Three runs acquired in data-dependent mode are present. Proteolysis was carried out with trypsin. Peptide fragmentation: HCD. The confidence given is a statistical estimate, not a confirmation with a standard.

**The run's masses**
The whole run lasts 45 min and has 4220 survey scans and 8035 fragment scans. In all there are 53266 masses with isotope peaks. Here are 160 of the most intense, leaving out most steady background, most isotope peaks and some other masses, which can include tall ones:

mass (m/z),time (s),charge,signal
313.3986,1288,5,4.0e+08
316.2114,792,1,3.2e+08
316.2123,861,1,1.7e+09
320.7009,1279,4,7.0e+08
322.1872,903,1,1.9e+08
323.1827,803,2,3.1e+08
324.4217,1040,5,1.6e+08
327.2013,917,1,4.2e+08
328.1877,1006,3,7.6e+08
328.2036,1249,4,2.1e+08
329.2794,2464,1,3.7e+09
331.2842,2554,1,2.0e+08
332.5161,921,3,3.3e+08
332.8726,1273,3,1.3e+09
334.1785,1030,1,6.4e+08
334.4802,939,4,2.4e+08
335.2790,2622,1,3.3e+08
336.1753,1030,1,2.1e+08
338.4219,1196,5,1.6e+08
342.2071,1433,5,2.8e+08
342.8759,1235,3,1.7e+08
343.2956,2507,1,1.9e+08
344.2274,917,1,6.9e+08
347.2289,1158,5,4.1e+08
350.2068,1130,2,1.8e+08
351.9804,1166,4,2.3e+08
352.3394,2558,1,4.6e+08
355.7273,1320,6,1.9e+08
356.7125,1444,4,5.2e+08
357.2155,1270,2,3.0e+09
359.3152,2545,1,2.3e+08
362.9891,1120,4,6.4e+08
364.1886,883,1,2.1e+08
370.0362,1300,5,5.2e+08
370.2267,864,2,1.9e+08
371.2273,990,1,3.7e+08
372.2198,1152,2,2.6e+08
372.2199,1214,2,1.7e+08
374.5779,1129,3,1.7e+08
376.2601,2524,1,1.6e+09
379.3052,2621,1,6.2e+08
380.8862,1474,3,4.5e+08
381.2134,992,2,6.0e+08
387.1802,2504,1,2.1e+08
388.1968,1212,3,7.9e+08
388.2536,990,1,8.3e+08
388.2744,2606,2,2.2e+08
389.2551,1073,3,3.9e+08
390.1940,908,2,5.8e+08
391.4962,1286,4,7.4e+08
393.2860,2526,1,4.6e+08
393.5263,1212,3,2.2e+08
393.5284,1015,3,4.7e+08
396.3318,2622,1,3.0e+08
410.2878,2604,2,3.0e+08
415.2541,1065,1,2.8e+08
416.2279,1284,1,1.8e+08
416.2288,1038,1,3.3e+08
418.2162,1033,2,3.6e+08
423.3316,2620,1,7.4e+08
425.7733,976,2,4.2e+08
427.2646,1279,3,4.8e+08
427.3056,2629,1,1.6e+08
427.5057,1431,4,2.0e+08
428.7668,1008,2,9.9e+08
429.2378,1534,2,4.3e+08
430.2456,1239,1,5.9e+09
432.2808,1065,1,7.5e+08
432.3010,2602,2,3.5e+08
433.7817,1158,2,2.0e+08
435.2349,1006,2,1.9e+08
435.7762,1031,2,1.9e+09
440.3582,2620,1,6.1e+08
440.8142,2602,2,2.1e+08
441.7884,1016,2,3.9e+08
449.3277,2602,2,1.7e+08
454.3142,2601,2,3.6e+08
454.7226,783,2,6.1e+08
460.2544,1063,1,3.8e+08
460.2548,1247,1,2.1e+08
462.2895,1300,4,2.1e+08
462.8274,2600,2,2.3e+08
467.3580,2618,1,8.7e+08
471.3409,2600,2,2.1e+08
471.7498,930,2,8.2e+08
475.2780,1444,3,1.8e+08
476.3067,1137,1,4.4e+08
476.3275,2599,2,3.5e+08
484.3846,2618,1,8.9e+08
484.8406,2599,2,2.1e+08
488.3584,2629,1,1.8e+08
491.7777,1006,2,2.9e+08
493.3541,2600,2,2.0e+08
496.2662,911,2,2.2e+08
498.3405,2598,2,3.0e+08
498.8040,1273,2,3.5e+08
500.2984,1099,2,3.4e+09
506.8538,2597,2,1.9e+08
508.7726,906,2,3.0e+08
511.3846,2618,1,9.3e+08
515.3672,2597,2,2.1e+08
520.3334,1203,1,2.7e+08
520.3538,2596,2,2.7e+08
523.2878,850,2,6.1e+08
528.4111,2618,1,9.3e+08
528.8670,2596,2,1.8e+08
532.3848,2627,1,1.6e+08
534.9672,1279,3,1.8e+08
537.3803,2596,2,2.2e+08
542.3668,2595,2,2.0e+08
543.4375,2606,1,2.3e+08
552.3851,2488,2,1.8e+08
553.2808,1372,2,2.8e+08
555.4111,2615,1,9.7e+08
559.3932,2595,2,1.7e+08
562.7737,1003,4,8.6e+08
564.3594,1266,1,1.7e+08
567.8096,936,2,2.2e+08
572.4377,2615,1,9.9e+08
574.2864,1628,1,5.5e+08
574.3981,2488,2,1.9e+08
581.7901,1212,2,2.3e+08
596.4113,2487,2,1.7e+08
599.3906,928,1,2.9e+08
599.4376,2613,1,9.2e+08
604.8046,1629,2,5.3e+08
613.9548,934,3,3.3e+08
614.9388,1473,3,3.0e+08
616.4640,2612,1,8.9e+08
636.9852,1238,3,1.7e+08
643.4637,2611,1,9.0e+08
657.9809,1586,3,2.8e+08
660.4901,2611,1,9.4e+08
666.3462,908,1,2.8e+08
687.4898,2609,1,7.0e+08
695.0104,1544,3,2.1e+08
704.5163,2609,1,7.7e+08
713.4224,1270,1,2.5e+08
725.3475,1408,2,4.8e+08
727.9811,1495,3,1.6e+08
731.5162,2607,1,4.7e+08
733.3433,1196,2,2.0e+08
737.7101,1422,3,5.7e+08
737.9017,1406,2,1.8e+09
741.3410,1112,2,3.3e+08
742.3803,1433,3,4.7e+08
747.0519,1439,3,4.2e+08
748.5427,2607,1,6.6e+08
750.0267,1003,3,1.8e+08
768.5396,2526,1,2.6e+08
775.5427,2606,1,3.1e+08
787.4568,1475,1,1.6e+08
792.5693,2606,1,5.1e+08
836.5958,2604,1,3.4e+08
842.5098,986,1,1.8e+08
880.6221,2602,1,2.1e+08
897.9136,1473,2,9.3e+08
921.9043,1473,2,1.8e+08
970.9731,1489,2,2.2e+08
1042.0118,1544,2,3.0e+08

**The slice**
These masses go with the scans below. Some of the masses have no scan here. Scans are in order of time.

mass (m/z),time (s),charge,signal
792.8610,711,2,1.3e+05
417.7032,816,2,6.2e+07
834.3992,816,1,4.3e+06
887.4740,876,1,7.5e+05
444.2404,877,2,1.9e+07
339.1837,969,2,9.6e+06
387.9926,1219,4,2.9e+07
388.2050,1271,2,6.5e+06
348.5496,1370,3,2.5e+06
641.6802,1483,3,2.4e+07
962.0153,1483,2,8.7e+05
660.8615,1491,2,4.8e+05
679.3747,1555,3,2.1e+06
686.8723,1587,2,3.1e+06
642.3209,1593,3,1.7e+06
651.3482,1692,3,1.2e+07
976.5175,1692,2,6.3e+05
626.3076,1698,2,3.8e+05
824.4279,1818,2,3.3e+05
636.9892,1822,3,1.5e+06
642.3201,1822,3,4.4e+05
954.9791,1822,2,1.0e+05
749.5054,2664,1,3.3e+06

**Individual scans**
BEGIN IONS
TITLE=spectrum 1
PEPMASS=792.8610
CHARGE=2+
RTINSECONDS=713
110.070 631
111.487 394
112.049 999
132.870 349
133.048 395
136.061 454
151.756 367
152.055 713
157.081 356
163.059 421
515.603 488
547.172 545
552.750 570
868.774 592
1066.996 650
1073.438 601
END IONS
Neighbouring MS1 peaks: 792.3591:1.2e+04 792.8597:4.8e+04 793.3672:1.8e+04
Call: unassigned

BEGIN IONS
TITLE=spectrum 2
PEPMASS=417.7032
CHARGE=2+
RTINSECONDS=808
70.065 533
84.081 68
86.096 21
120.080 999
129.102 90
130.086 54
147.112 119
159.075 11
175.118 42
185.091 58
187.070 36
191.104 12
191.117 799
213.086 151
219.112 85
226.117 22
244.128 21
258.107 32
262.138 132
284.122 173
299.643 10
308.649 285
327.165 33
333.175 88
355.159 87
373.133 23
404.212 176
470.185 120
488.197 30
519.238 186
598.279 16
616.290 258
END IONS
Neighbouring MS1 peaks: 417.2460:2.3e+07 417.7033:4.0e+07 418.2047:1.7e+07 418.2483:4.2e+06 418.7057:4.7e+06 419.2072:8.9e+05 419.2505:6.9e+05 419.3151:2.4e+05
Call: AFPDAADK - near certain, 99%
Labelled peaks: 70.065 = imm(P) | 84.081 = imm(K-NH3) | 120.080 = imm(F) | 129.102 = y1-H2O+ | 130.086 = y1-NH3+ | 147.112 = y1+ | 159.075 = internal DA-CO | 185.091 = internal PD-CO | 187.070 = internal DA | 191.117 = a2+ | 213.086 = internal PD | 219.112 = b2+ | 244.128 = y2-H2O+ | 258.107 = internal DAA | 262.138 = y2+ | 284.122 = internal PDA | 299.643 = y6-H2O++ | 308.649 = y6++ | 333.175 = y3+ | 355.159 = internal PDAA | 373.133 = internal DAAD | 404.212 = y4+ | 470.185 = internal PDAAD | 519.238 = y5+ | 598.279 = y6-H2O+ | 616.290 = y6+

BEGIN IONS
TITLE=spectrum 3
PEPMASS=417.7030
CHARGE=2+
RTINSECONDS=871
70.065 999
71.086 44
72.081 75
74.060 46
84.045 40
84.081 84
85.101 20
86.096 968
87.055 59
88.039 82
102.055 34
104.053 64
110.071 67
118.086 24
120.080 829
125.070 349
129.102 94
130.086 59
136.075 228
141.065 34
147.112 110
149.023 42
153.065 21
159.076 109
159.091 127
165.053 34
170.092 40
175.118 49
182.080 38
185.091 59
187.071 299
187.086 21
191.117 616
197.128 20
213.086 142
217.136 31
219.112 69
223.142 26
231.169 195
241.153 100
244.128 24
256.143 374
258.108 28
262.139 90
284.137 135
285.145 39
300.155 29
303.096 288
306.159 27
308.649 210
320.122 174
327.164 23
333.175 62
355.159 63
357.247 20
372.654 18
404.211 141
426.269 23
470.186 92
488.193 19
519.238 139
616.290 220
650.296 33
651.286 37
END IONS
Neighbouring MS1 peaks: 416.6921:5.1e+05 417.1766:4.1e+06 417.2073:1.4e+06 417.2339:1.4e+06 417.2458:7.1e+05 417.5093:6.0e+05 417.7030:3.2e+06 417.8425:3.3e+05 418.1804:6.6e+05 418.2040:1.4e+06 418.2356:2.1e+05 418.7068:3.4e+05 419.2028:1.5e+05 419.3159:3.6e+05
The same precursor as scan 2. The peaks in common include that scan's b2+, y1+, y2+, y3+, y4+, y5+, y6+ and y6++.
Call: AFPDAADK - near certain, 99%
Labelled peaks: 70.065 = imm(P) | 84.081 = imm(K-NH3) | 88.039 = imm(D) | 120.080 = imm(F) | 129.102 = y1-H2O+ | 130.086 = y1-NH3+ | 147.112 = y1+ | 159.076 = internal DA-CO | 185.091 = internal PD-CO | 187.071 = internal DA | 191.117 = a2+ | 213.086 = internal PD | 219.112 = b2+ | 244.128 = y2-H2O+ | 258.108 = internal DAA | 262.139 = y2+ | 308.649 = y6++ | 333.175 = y3+ | 355.159 = internal PDAA | 404.211 = y4+ | 470.186 = internal PDAAD | 519.238 = y5+ | 616.290 = y6+

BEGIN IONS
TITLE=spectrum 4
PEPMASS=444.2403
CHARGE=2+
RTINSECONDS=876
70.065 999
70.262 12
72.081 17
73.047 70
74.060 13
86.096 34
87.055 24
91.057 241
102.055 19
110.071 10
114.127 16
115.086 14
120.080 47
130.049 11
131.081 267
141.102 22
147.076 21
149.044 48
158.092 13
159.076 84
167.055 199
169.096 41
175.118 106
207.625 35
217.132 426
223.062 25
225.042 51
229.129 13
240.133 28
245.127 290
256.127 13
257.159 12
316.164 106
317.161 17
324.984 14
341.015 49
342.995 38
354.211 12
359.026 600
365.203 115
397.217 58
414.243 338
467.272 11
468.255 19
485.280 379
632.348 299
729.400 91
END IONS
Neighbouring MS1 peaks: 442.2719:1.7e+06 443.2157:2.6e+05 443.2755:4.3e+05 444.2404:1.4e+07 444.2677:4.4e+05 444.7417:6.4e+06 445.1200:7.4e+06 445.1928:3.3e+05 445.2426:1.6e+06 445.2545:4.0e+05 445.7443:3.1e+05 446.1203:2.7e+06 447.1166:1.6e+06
Call: SAPFAPAAR - near certain, 99%
Labelled peaks: 70.065 = imm(P) | 120.080 = imm(F) | 131.081 = a2+ | 141.102 = internal AP-CO | 158.092 = y1-NH3+ | 159.076 = b2+ | 169.096 = internal AP | 175.118 = y1+ | 207.625 = y4++ | 217.132 = internal PF-CO | 229.129 = y2-NH3+ | 240.133 = internal APA | 245.127 = internal PF | 256.127 = b3+ | 316.164 = internal APF | 365.203 = y7++ | 397.217 = y4-NH3+ | 414.243 = y4+ | 468.255 = y5-NH3+ | 485.280 = y5+ | 632.348 = y6+ | 729.400 = y7+

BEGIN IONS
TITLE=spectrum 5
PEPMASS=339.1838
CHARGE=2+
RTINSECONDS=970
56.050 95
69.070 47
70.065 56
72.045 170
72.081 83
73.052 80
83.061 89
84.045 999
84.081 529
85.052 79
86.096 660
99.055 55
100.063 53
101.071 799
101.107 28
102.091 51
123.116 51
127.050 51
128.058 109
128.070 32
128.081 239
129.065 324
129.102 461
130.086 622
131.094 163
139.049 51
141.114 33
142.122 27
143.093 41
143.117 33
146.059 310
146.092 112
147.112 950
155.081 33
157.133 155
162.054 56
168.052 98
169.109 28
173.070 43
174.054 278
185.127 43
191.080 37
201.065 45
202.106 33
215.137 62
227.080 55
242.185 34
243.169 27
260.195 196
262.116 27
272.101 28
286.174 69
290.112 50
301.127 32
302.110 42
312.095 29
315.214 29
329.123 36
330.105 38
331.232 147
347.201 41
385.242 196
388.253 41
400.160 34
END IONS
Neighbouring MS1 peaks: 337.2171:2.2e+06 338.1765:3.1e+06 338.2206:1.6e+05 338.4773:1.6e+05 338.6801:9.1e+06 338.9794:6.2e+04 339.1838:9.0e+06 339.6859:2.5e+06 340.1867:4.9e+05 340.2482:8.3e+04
Call: unidentified

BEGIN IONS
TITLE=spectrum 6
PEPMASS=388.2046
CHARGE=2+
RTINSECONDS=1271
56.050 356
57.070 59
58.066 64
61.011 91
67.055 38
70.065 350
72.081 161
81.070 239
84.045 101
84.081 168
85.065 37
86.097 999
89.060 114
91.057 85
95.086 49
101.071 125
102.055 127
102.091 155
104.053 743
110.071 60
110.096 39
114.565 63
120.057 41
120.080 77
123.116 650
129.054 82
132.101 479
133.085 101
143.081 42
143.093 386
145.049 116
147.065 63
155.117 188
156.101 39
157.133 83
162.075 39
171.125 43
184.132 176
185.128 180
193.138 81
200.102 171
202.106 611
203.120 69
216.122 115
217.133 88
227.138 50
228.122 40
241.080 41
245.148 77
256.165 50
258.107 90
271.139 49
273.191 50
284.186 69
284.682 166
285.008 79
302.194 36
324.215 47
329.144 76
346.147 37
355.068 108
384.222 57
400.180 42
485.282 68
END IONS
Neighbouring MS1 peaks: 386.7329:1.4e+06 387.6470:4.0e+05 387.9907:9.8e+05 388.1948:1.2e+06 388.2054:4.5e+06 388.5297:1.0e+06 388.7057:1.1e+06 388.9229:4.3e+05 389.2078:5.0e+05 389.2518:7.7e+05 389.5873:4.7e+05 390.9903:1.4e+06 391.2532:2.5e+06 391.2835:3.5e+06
Call: unidentified

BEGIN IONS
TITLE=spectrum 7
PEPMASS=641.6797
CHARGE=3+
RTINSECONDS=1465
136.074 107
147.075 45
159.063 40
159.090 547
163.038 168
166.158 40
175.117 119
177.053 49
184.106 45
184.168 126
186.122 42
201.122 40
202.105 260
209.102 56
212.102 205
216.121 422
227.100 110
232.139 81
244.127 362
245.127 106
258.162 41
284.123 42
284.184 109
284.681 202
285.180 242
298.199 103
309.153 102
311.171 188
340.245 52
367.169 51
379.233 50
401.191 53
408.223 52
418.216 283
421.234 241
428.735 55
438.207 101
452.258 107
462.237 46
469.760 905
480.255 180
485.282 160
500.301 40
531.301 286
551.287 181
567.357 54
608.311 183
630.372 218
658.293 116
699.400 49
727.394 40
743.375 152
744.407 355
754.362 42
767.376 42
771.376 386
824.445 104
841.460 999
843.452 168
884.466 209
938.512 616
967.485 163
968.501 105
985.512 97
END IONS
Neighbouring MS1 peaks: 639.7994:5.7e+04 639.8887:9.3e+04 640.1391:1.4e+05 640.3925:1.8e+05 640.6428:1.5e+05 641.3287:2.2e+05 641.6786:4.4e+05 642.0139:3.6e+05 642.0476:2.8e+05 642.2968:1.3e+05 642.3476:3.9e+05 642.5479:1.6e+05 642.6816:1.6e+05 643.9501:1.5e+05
Call: ISAAHAGYLTPPNVIWGR - near certain, 99%
Labelled peaks: 136.074 = imm(Y) | 159.090 = imm(W) | 175.117 = y1+ | 184.106 = internal PN-CO | 201.122 = b2+ | 209.102 = internal AH | 212.102 = internal PN | 232.139 = y2+ | 309.153 = internal PPN | 311.171 = internal PNV | 367.169 = internal SAAH | 401.191 = y3-NH3+ | 408.223 = internal PPNV | 418.216 = y3+ | 421.234 = y7++ | 452.258 = a5+ | 462.237 = b5-H2O+ | 469.760 = y8++ | 480.255 = b5+ | 531.301 = y4+ | 551.287 = b6+ | 608.311 = b7+ | 630.372 = y5+ | 727.394 = y6-NH3+ | 743.375 = a8+ | 744.407 = y6+ | 771.376 = b8+ | 824.445 = y7-NH3+ | 841.460 = y7+ | 884.466 = b9+ | 938.512 = y8+ | 967.485 = b10-H2O+ | 985.512 = b10+

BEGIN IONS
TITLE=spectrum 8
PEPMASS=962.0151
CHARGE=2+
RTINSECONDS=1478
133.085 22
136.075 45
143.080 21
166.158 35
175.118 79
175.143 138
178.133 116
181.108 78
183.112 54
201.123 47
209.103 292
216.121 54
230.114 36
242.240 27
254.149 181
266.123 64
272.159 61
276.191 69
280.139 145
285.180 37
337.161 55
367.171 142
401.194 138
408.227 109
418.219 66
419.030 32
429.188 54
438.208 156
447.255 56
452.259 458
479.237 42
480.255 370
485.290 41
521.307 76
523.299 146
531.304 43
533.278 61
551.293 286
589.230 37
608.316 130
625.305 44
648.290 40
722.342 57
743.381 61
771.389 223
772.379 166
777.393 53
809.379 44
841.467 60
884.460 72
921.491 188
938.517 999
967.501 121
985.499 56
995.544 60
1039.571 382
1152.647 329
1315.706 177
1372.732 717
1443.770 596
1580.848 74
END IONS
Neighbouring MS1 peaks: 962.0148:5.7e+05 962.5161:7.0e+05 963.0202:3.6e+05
The same neutral mass as scan 7, in a different charge state and at about the same time. Shared peaks include scan 7's b7+, b9+, b10+, y1+, y3+, y4+, y7+ and y8+.
Call: ISAAHAGYLTPPNVIWGR - near certain, 99%
Labelled peaks: 136.075 = imm(Y) | 143.080 = internal AA | 175.118 = y1+ | 181.108 = internal AH-CO | 183.112 = b2-H2O+ | 201.123 = b2+ | 209.103 = internal AH | 230.114 = internal SAA | 254.149 = b3-H2O+ | 266.123 = internal HAG | 272.159 = b3+ | 280.139 = internal AAH | 337.161 = internal AHAG | 367.171 = internal SAAH | 401.194 = y3-NH3+ | 418.219 = y3+ | 429.188 = internal HAGY | 452.259 = a5+ | 480.255 = b5+ | 521.307 = internal PPNVI | 523.299 = a6+ | 531.304 = y4+ | 533.278 = b6-H2O+ | 551.293 = b6+ | 608.316 = b7+ | 841.467 = y7+ | 884.460 = b9+ | 921.491 = y8-NH3+ | 938.517 = y8+ | 967.501 = b10-H2O+ | 985.499 = b10+ | 1039.571 = y9+ | 1152.647 = y10+ | 1315.706 = y11+ | 1372.732 = y12+ | 1443.770 = y13+ | 1580.848 = y14+

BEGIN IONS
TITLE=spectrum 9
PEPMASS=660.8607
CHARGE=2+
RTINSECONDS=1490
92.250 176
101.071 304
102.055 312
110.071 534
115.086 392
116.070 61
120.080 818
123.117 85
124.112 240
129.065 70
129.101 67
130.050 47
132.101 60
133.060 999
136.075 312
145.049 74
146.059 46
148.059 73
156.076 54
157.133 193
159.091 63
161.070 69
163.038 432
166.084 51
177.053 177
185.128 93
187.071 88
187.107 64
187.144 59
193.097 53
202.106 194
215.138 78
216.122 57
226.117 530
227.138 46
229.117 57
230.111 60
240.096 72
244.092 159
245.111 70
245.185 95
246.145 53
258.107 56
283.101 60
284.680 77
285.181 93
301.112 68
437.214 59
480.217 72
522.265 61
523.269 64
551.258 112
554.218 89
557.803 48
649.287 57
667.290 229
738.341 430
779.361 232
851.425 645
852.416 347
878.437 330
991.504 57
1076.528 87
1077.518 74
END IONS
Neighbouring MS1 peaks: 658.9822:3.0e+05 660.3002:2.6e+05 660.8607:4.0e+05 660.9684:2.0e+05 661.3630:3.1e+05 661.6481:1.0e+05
Call: AIAEHTDLPQIL - near certain, 99%
Labelled peaks: 101.071 = imm(Q) | 102.055 = imm(E) | 110.071 = imm(H) | 132.101 = y1+ | 157.133 = a2+ | 185.128 = b2+ | 245.185 = y2+ | 522.265 = b5+ | 738.341 = b7+ | 851.425 = b8+ | 1076.528 = b10+

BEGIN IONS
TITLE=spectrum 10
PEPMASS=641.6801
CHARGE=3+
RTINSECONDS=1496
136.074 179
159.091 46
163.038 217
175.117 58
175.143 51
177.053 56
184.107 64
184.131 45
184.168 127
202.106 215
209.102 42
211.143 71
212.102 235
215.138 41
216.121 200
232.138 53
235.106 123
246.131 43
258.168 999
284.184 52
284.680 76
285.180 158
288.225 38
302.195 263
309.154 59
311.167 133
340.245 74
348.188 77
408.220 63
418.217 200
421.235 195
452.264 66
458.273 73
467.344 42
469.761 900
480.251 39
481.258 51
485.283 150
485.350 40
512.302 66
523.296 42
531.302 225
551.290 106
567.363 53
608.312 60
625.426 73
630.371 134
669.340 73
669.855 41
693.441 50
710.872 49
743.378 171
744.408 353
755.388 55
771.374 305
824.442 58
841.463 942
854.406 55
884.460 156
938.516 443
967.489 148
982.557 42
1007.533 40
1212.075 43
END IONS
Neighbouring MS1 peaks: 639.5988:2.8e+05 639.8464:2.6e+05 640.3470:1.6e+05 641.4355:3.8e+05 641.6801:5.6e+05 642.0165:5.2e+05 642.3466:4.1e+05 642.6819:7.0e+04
The same precursor as scan 7. The peaks in common include that scan's y3+, y4+, y5+, y6+, y7+, y7++, y8+ and y8++.
Call: ISAAHAGYLTPPNVIWGR - near certain, 99%
Labelled peaks: 136.074 = imm(Y) | 159.091 = imm(W) | 175.117 = y1+ | 184.107 = internal PN-CO | 209.102 = internal AH | 212.102 = internal PN | 215.138 = internal LT | 232.138 = y2+ | 309.154 = internal PPN | 311.167 = internal PNV | 408.220 = internal PPNV | 418.217 = y3+ | 421.235 = y7++ | 469.761 = y8++ | 480.251 = b5+ | 523.296 = a6+ | 531.302 = y4+ | 551.290 = b6+ | 608.312 = b7+ | 630.371 = y5+ | 743.378 = a8+ | 744.408 = y6+ | 771.374 = b8+ | 824.442 = y7-NH3+ | 841.463 = y7+ | 884.460 = b9+ | 938.516 = y8+ | 967.489 = b10-H2O+

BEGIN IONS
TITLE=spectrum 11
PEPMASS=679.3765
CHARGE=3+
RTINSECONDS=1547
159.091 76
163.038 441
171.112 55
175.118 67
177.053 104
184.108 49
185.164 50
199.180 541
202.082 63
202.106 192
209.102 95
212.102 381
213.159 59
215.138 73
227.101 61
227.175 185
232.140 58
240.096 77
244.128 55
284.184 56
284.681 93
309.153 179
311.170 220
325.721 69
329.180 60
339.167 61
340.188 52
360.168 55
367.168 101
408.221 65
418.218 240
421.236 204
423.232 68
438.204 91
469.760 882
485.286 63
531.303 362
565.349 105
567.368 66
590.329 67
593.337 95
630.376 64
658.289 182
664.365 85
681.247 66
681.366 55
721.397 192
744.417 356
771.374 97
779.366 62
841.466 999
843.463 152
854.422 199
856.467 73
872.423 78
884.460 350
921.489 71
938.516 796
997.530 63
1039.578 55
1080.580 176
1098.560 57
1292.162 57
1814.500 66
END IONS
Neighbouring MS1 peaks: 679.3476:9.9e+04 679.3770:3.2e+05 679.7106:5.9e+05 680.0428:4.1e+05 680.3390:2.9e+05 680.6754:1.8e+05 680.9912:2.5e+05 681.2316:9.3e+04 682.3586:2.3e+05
Compared with scan 10, this peptide measures about 113.09 Da heavier. The peaks in common include scan 10's y3+, y4+, y5+, y6+, y7+, y7++, y8+ and y8++. Shifted by that mass: that scan's b5+ to 593.337 (b6+ here), b7+ to 721.397 (b8+ here), b8+ to 884.460 (b9+ here).
Call: LISAAHAGYLTPPNVIWGR - near certain, 99%
Labelled peaks: 159.091 = imm(W) | 175.118 = y1+ | 184.108 = internal PN-CO | 185.164 = internal VI-CO | 199.180 = a2+ | 209.102 = internal AH | 212.102 = internal PN | 213.159 = internal VI | 215.138 = internal LT | 227.175 = b2+ | 232.140 = y2+ | 309.153 = internal PPN | 311.170 = internal PNV | 367.168 = internal SAAH | 408.221 = internal PPNV | 418.218 = y3+ | 421.236 = y7++ | 469.760 = y8++ | 531.303 = y4+ | 593.337 = b6+ | 630.376 = y5+ | 721.397 = b8+ | 744.417 = y6+ | 841.466 = y7+ | 856.467 = a9+ | 884.460 = b9+ | 921.489 = y8-NH3+ | 938.516 = y8+ | 1080.580 = b11-H2O+

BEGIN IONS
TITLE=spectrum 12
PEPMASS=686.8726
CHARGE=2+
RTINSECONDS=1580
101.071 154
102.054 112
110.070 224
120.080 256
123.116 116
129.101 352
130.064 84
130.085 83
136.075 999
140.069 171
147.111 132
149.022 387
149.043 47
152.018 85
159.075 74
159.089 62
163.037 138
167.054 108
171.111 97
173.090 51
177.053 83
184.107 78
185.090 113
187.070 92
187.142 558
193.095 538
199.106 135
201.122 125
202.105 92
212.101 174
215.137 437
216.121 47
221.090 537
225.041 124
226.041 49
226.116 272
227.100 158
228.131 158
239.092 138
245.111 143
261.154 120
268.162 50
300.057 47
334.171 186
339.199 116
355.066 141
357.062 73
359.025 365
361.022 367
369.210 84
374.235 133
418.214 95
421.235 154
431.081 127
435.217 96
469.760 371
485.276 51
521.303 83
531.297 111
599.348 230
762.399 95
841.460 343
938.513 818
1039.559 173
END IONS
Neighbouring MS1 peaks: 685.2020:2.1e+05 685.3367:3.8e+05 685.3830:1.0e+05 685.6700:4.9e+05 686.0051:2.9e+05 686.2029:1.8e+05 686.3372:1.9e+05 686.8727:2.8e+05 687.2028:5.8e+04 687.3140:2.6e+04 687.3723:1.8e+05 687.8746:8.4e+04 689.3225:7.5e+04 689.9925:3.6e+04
Against scan 8, this peptide measures about 550.28 Da lighter. Recurring here: that scan's y3+, y4+, y7+, y8+ and y9+. Shifted by that mass: that scan's b9+ to 334.171 (b3+ here), b10+ to 435.217 (b4+ here).
Call: GYLTPPNVIWGR - near certain, 99%
Labelled peaks: 136.075 = imm(Y) | 159.089 = imm(W) | 193.095 = a2+ | 221.090 = b2+ | 334.171 = b3+ | 418.214 = y3+ | 421.235 = y7++ | 435.217 = b4+ | 469.760 = y8++ | 521.303 = internal PPNVI | 531.297 = y4+ | 841.460 = y7+ | 938.513 = y8+ | 1039.559 = y9+

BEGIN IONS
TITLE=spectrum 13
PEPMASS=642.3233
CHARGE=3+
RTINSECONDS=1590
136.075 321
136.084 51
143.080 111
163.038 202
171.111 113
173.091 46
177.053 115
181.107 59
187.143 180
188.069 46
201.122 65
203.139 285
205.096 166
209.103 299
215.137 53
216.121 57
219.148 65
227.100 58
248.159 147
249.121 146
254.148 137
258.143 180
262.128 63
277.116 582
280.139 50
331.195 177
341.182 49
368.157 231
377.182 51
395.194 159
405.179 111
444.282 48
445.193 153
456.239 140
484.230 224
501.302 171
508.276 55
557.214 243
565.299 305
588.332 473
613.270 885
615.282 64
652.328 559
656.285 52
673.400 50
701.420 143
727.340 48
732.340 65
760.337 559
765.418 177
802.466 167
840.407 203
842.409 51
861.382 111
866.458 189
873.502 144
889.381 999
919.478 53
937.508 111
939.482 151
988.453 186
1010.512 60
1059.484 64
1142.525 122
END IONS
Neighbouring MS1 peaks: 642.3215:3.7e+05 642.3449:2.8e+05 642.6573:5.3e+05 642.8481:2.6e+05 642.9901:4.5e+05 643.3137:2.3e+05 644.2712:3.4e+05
Call: HAAGFEFEVATISGLM(ox)TK - near certain, 99%
Labelled peaks: 143.080 = internal AA | 171.111 = internal VA | 173.091 = internal AT | 181.107 = a2+ | 187.143 = internal TI-CO | 201.122 = internal IS | 205.096 = internal GF | 209.103 = b2+ | 215.137 = internal TI | 248.159 = y2+ | 249.121 = internal FE-CO | 258.143 = internal ISG | 262.128 = b3-H2O+ | 277.116 = internal FE | 280.139 = b3+ | 331.195 = y3-CH4SO+ | 377.182 = y3-H2O+ | 395.194 = y3+ | 405.179 = internal SGLM(ox) | 444.282 = y4-CH4SO+ | 445.193 = b8++ | 484.230 = b5+ | 501.302 = y5-CH4SO+ | 508.276 = y4+ | 565.299 = y5+ | 588.332 = y6-CH4SO+ | 613.270 = b6+ | 652.328 = y6+ | 701.420 = y7-CH4SO+ | 732.340 = a7+ | 760.337 = b7+ | 765.418 = y7+ | 802.466 = y8-CH4SO+ | 861.382 = a8+ | 866.458 = y8+ | 873.502 = y9-CH4SO+ | 889.381 = b8+ | 919.478 = y9-H2O+ | 937.508 = y9+ | 988.453 = b9+ | 1059.484 = b10+ | 1142.525 = b11-H2O+

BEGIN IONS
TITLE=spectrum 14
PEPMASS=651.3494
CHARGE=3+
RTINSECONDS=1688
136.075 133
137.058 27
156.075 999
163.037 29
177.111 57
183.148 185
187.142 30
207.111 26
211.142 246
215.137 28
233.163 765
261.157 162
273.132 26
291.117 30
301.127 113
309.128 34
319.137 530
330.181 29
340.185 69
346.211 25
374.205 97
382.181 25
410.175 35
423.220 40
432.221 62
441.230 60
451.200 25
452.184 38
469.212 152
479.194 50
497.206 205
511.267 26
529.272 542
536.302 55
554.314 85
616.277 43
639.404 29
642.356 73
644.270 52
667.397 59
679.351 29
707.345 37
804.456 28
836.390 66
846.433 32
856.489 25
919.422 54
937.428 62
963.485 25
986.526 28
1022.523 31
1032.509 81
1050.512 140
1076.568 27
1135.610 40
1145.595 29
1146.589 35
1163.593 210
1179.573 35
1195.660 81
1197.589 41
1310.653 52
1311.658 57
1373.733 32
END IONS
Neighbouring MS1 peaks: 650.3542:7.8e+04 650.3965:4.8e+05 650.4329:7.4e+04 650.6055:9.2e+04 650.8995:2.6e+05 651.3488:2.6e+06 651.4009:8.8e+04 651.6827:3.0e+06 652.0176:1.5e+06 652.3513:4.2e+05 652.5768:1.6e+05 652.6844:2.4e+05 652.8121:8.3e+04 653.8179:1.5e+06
Call: LFSTGNHPIETLLPLYH - near certain, 99%
Labelled peaks: 136.075 = imm(Y) | 156.075 = y1+ | 183.148 = internal PI-CO | 187.142 = internal TL-CO | 211.142 = internal PI | 215.137 = internal TL | 233.163 = a2+ | 261.157 = b2+ | 301.127 = y2-H2O+ | 309.128 = internal GNH | 319.137 = y2+ | 330.181 = b3-H2O+ | 340.185 = internal PIE | 374.205 = internal PLY | 410.175 = internal TGNH | 432.221 = y3+ | 441.230 = internal PIET | 529.272 = y4+ | 554.314 = internal PIETL | 642.356 = y5+ | 667.397 = internal PIETLL | 836.390 = b8-H2O+ | 846.433 = y15++ | 856.489 = y7+ | 1179.573 = b11-H2O+ | 1195.660 = y10+ | 1197.589 = b11+ | 1310.653 = b12+ | 1311.658 = b12+ isotope

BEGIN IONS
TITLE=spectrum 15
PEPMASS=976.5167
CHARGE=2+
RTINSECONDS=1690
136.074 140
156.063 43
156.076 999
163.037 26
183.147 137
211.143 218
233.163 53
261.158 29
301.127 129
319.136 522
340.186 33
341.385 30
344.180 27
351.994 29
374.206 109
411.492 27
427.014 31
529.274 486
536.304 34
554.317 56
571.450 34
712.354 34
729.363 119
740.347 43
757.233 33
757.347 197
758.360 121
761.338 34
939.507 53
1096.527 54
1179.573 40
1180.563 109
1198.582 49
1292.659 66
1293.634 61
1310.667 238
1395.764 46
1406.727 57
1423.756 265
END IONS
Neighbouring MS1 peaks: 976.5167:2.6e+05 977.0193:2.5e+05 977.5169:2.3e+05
The same neutral mass as scan 14, in a different charge state and at about the same time. Recurring here: scan 14's b2+, b12+, y1+, y2+ and y4+.
Call: LFSTGNHPIETLLPLYH - very likely, 90%
Labelled peaks: 136.074 = imm(Y) | 156.076 = y1+ | 183.147 = internal PI-CO | 211.143 = internal PI | 233.163 = a2+ | 261.158 = b2+ | 301.127 = y2-H2O+ | 319.136 = y2+ | 340.186 = internal PIE | 344.180 = internal IET | 374.206 = internal PLY | 529.274 = y4+ | 554.317 = internal PIETL | 1096.527 = b10+ | 1179.573 = b11-H2O+ | 1180.563 = b11-NH3+ | 1292.659 = b12-H2O+ | 1293.634 = b12-NH3+ | 1310.667 = b12+ | 1406.727 = b13-NH3+ | 1423.756 = b13+

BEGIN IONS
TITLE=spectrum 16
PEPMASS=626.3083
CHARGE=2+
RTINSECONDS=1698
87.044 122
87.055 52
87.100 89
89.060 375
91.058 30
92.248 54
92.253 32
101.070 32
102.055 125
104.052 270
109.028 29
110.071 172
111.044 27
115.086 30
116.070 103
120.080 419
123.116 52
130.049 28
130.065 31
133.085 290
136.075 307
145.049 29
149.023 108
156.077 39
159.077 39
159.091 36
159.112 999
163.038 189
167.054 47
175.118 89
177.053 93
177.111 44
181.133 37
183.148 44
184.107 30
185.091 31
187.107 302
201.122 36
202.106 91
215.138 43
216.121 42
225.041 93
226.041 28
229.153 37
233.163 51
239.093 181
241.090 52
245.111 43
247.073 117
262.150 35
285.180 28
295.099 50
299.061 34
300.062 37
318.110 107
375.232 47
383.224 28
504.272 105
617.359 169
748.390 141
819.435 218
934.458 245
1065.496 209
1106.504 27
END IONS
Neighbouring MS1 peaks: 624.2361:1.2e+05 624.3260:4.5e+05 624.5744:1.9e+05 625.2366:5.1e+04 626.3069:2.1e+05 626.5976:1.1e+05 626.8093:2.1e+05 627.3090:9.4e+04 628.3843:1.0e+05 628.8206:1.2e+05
Call: SVMDAMLELSR - near certain, 99%
Labelled peaks: 102.055 = imm(E) | 104.052 = imm(M) | 159.112 = a2+ | 175.118 = y1+ | 187.107 = b2+ | 262.150 = y2+ | 318.110 = internal MDA | 375.232 = y3+ | 504.272 = y4+ | 617.359 = y5+ | 748.390 = y6+ | 819.435 = y7+ | 934.458 = y8+ | 1065.496 = y9+

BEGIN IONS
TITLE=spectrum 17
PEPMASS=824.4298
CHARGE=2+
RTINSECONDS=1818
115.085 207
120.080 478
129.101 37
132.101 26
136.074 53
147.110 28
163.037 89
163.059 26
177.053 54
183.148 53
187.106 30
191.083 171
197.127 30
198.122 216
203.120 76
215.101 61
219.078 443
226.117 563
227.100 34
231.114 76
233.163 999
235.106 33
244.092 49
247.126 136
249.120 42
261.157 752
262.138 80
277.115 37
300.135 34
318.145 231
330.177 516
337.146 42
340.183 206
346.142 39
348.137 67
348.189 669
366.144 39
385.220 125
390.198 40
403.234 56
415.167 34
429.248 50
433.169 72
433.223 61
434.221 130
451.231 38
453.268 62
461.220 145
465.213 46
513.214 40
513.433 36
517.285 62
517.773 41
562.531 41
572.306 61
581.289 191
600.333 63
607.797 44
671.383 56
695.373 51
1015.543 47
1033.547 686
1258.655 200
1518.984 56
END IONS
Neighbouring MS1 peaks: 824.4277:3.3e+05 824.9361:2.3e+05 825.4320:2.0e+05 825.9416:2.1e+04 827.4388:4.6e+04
Call: LFEPQPLELFATDK - very likely, 90%
Labelled peaks: 120.080 = imm(F) | 129.101 = y1-H2O+ | 147.110 = y1+ | 198.122 = internal PQ-CO | 226.117 = internal PQ | 227.100 = internal EP | 233.163 = a2+ | 249.120 = internal FE-CO | 261.157 = b2+ | 262.138 = y2+ | 277.115 = internal FE | 340.183 = internal PLE | 390.198 = b3+ | 434.221 = y4+ | 453.268 = internal PLEL | 572.306 = y10-H2O++ | 581.289 = y5+ | 600.333 = internal PLELF | 1015.543 = y9-H2O+ | 1033.547 = y9+ | 1258.655 = y11+

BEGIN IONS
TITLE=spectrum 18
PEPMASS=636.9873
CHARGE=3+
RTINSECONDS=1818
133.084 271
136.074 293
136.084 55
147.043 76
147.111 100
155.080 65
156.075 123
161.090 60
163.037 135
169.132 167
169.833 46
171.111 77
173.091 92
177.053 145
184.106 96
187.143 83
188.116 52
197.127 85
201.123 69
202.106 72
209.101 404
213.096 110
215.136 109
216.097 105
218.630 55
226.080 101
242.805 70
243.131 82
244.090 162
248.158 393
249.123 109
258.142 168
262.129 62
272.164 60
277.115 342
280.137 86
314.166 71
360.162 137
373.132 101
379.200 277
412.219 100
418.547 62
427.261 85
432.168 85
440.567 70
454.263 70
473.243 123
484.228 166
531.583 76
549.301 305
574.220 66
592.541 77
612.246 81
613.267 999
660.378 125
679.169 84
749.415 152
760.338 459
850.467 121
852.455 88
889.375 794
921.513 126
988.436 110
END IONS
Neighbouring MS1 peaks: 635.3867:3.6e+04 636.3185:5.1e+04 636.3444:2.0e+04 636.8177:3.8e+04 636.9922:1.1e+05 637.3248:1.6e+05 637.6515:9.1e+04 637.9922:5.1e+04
Against scan 13, the neutral mass is about 16.01 Da lighter. The peaks in common include that scan's b2+, b3+, b5+, b6+, b7+, b8+, b9+ and y2+. Moved by the same mass: that scan's y5+ to 549.301, y7+ to 749.415, y8+ to 850.467.
Call: HAAGFEFEVATISGLMTK - near certain, 99%
Labelled peaks: 147.111 = y1+ | 155.080 = internal AT-H2O | 171.111 = internal VA | 173.091 = internal AT | 187.143 = internal TI-CO | 197.127 = internal TI-H2O | 201.123 = internal IS | 209.101 = b2+ | 215.136 = internal TI | 248.158 = y2+ | 249.123 = internal FE-CO | 258.142 = internal ISG | 262.129 = b3-H2O+ | 277.115 = internal FE | 280.137 = b3+ | 379.200 = y3+ | 484.228 = b5+ | 549.301 = y5+ | 613.267 = b6+ | 749.415 = y7+ | 760.338 = b7+ | 850.467 = y8+ | 889.375 = b8+ | 988.436 = b9+

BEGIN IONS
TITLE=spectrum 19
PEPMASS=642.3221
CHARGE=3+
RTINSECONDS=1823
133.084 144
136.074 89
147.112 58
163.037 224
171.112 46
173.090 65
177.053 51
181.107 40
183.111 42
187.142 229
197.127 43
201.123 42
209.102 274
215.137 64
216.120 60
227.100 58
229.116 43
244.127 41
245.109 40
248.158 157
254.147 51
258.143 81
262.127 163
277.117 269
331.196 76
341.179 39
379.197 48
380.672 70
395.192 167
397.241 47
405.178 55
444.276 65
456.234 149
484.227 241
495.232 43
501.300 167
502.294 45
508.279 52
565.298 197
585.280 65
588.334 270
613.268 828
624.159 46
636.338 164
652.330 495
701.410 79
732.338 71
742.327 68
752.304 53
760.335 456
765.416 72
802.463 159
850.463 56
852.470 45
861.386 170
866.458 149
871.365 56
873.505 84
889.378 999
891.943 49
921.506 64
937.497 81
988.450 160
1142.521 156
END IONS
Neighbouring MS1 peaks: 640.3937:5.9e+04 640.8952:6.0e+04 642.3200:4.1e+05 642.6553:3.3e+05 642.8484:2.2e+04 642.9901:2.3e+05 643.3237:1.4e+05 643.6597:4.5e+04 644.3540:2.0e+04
Same precursor as scan 13, but 4 min later. Shared peaks include scan 13's y2+, y3+, y4+, y5+, y6+, y7+, y8+ and y9+.
Call: HAAGFEFEVATISGLM(ox)TK - near certain, 99%
Labelled peaks: 147.112 = y1+ | 171.112 = internal VA | 173.090 = internal AT | 181.107 = a2+ | 183.111 = internal IS-H2O | 187.142 = internal TI-CO | 197.127 = internal TI-H2O | 201.123 = internal IS | 209.102 = b2+ | 215.137 = internal TI | 229.116 = internal EV | 248.158 = y2+ | 258.143 = internal ISG | 262.127 = b3-H2O+ | 277.117 = internal FE | 331.196 = y3-CH4SO+ | 380.672 = b7++ | 395.192 = y3+ | 405.178 = internal AGFE | 444.276 = y4-CH4SO+ | 456.234 = a5+ | 484.227 = b5+ | 501.300 = y5-CH4SO+ | 508.279 = y4+ | 565.298 = y5+ | 588.334 = y6-CH4SO+ | 613.268 = b6+ | 652.330 = y6+ | 701.410 = y7-CH4SO+ | 732.338 = a7+ | 742.327 = b7-H2O+ | 760.335 = b7+ | 765.416 = y7+ | 802.463 = y8-CH4SO+ | 861.386 = a8+ | 866.458 = y8+ | 871.365 = b8-H2O+ | 889.378 = b8+ | 937.497 = y9+ | 988.450 = b9+ | 1142.521 = b11-H2O+

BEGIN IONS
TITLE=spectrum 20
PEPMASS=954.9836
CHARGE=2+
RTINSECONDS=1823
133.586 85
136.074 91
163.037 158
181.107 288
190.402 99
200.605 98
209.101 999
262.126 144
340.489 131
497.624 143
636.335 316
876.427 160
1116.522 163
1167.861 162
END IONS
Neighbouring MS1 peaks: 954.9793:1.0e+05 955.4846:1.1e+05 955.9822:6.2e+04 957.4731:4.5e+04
Call: HAAGFEFEVATISGLMTK - toss-up, 60%
Labelled peaks: 181.107 = a2+ | 209.101 = b2+ | 262.126 = b3-H2O+ | 636.335 = y6+

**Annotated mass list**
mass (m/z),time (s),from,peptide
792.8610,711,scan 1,unlabelled
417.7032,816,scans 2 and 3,AFPDAADK
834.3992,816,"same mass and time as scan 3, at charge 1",AFPDAADK
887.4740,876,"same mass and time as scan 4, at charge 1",SAPFAPAAR
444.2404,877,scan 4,SAPFAPAAR
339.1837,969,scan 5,unlabelled
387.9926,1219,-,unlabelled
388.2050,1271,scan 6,unlabelled
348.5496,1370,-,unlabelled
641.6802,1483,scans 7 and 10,ISAAHAGYLTPPNVIWGR
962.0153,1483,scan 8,ISAAHAGYLTPPNVIWGR
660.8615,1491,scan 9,AIAEHTDLPQIL
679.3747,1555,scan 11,LISAAHAGYLTPPNVIWGR
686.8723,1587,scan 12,GYLTPPNVIWGR
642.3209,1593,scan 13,HAAGFEFEVATISGLM(ox)TK
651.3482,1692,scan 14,LFSTGNHPIETLLPLYH
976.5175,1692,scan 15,LFSTGNHPIETLLPLYH
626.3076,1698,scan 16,SVMDAMLELSR
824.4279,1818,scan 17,LFEPQPLELFATDK
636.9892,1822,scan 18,HAAGFEFEVATISGLMTK
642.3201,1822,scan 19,HAAGFEFEVATISGLM(ox)TK
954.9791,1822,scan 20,HAAGFEFEVATISGLMTK (uncertain)
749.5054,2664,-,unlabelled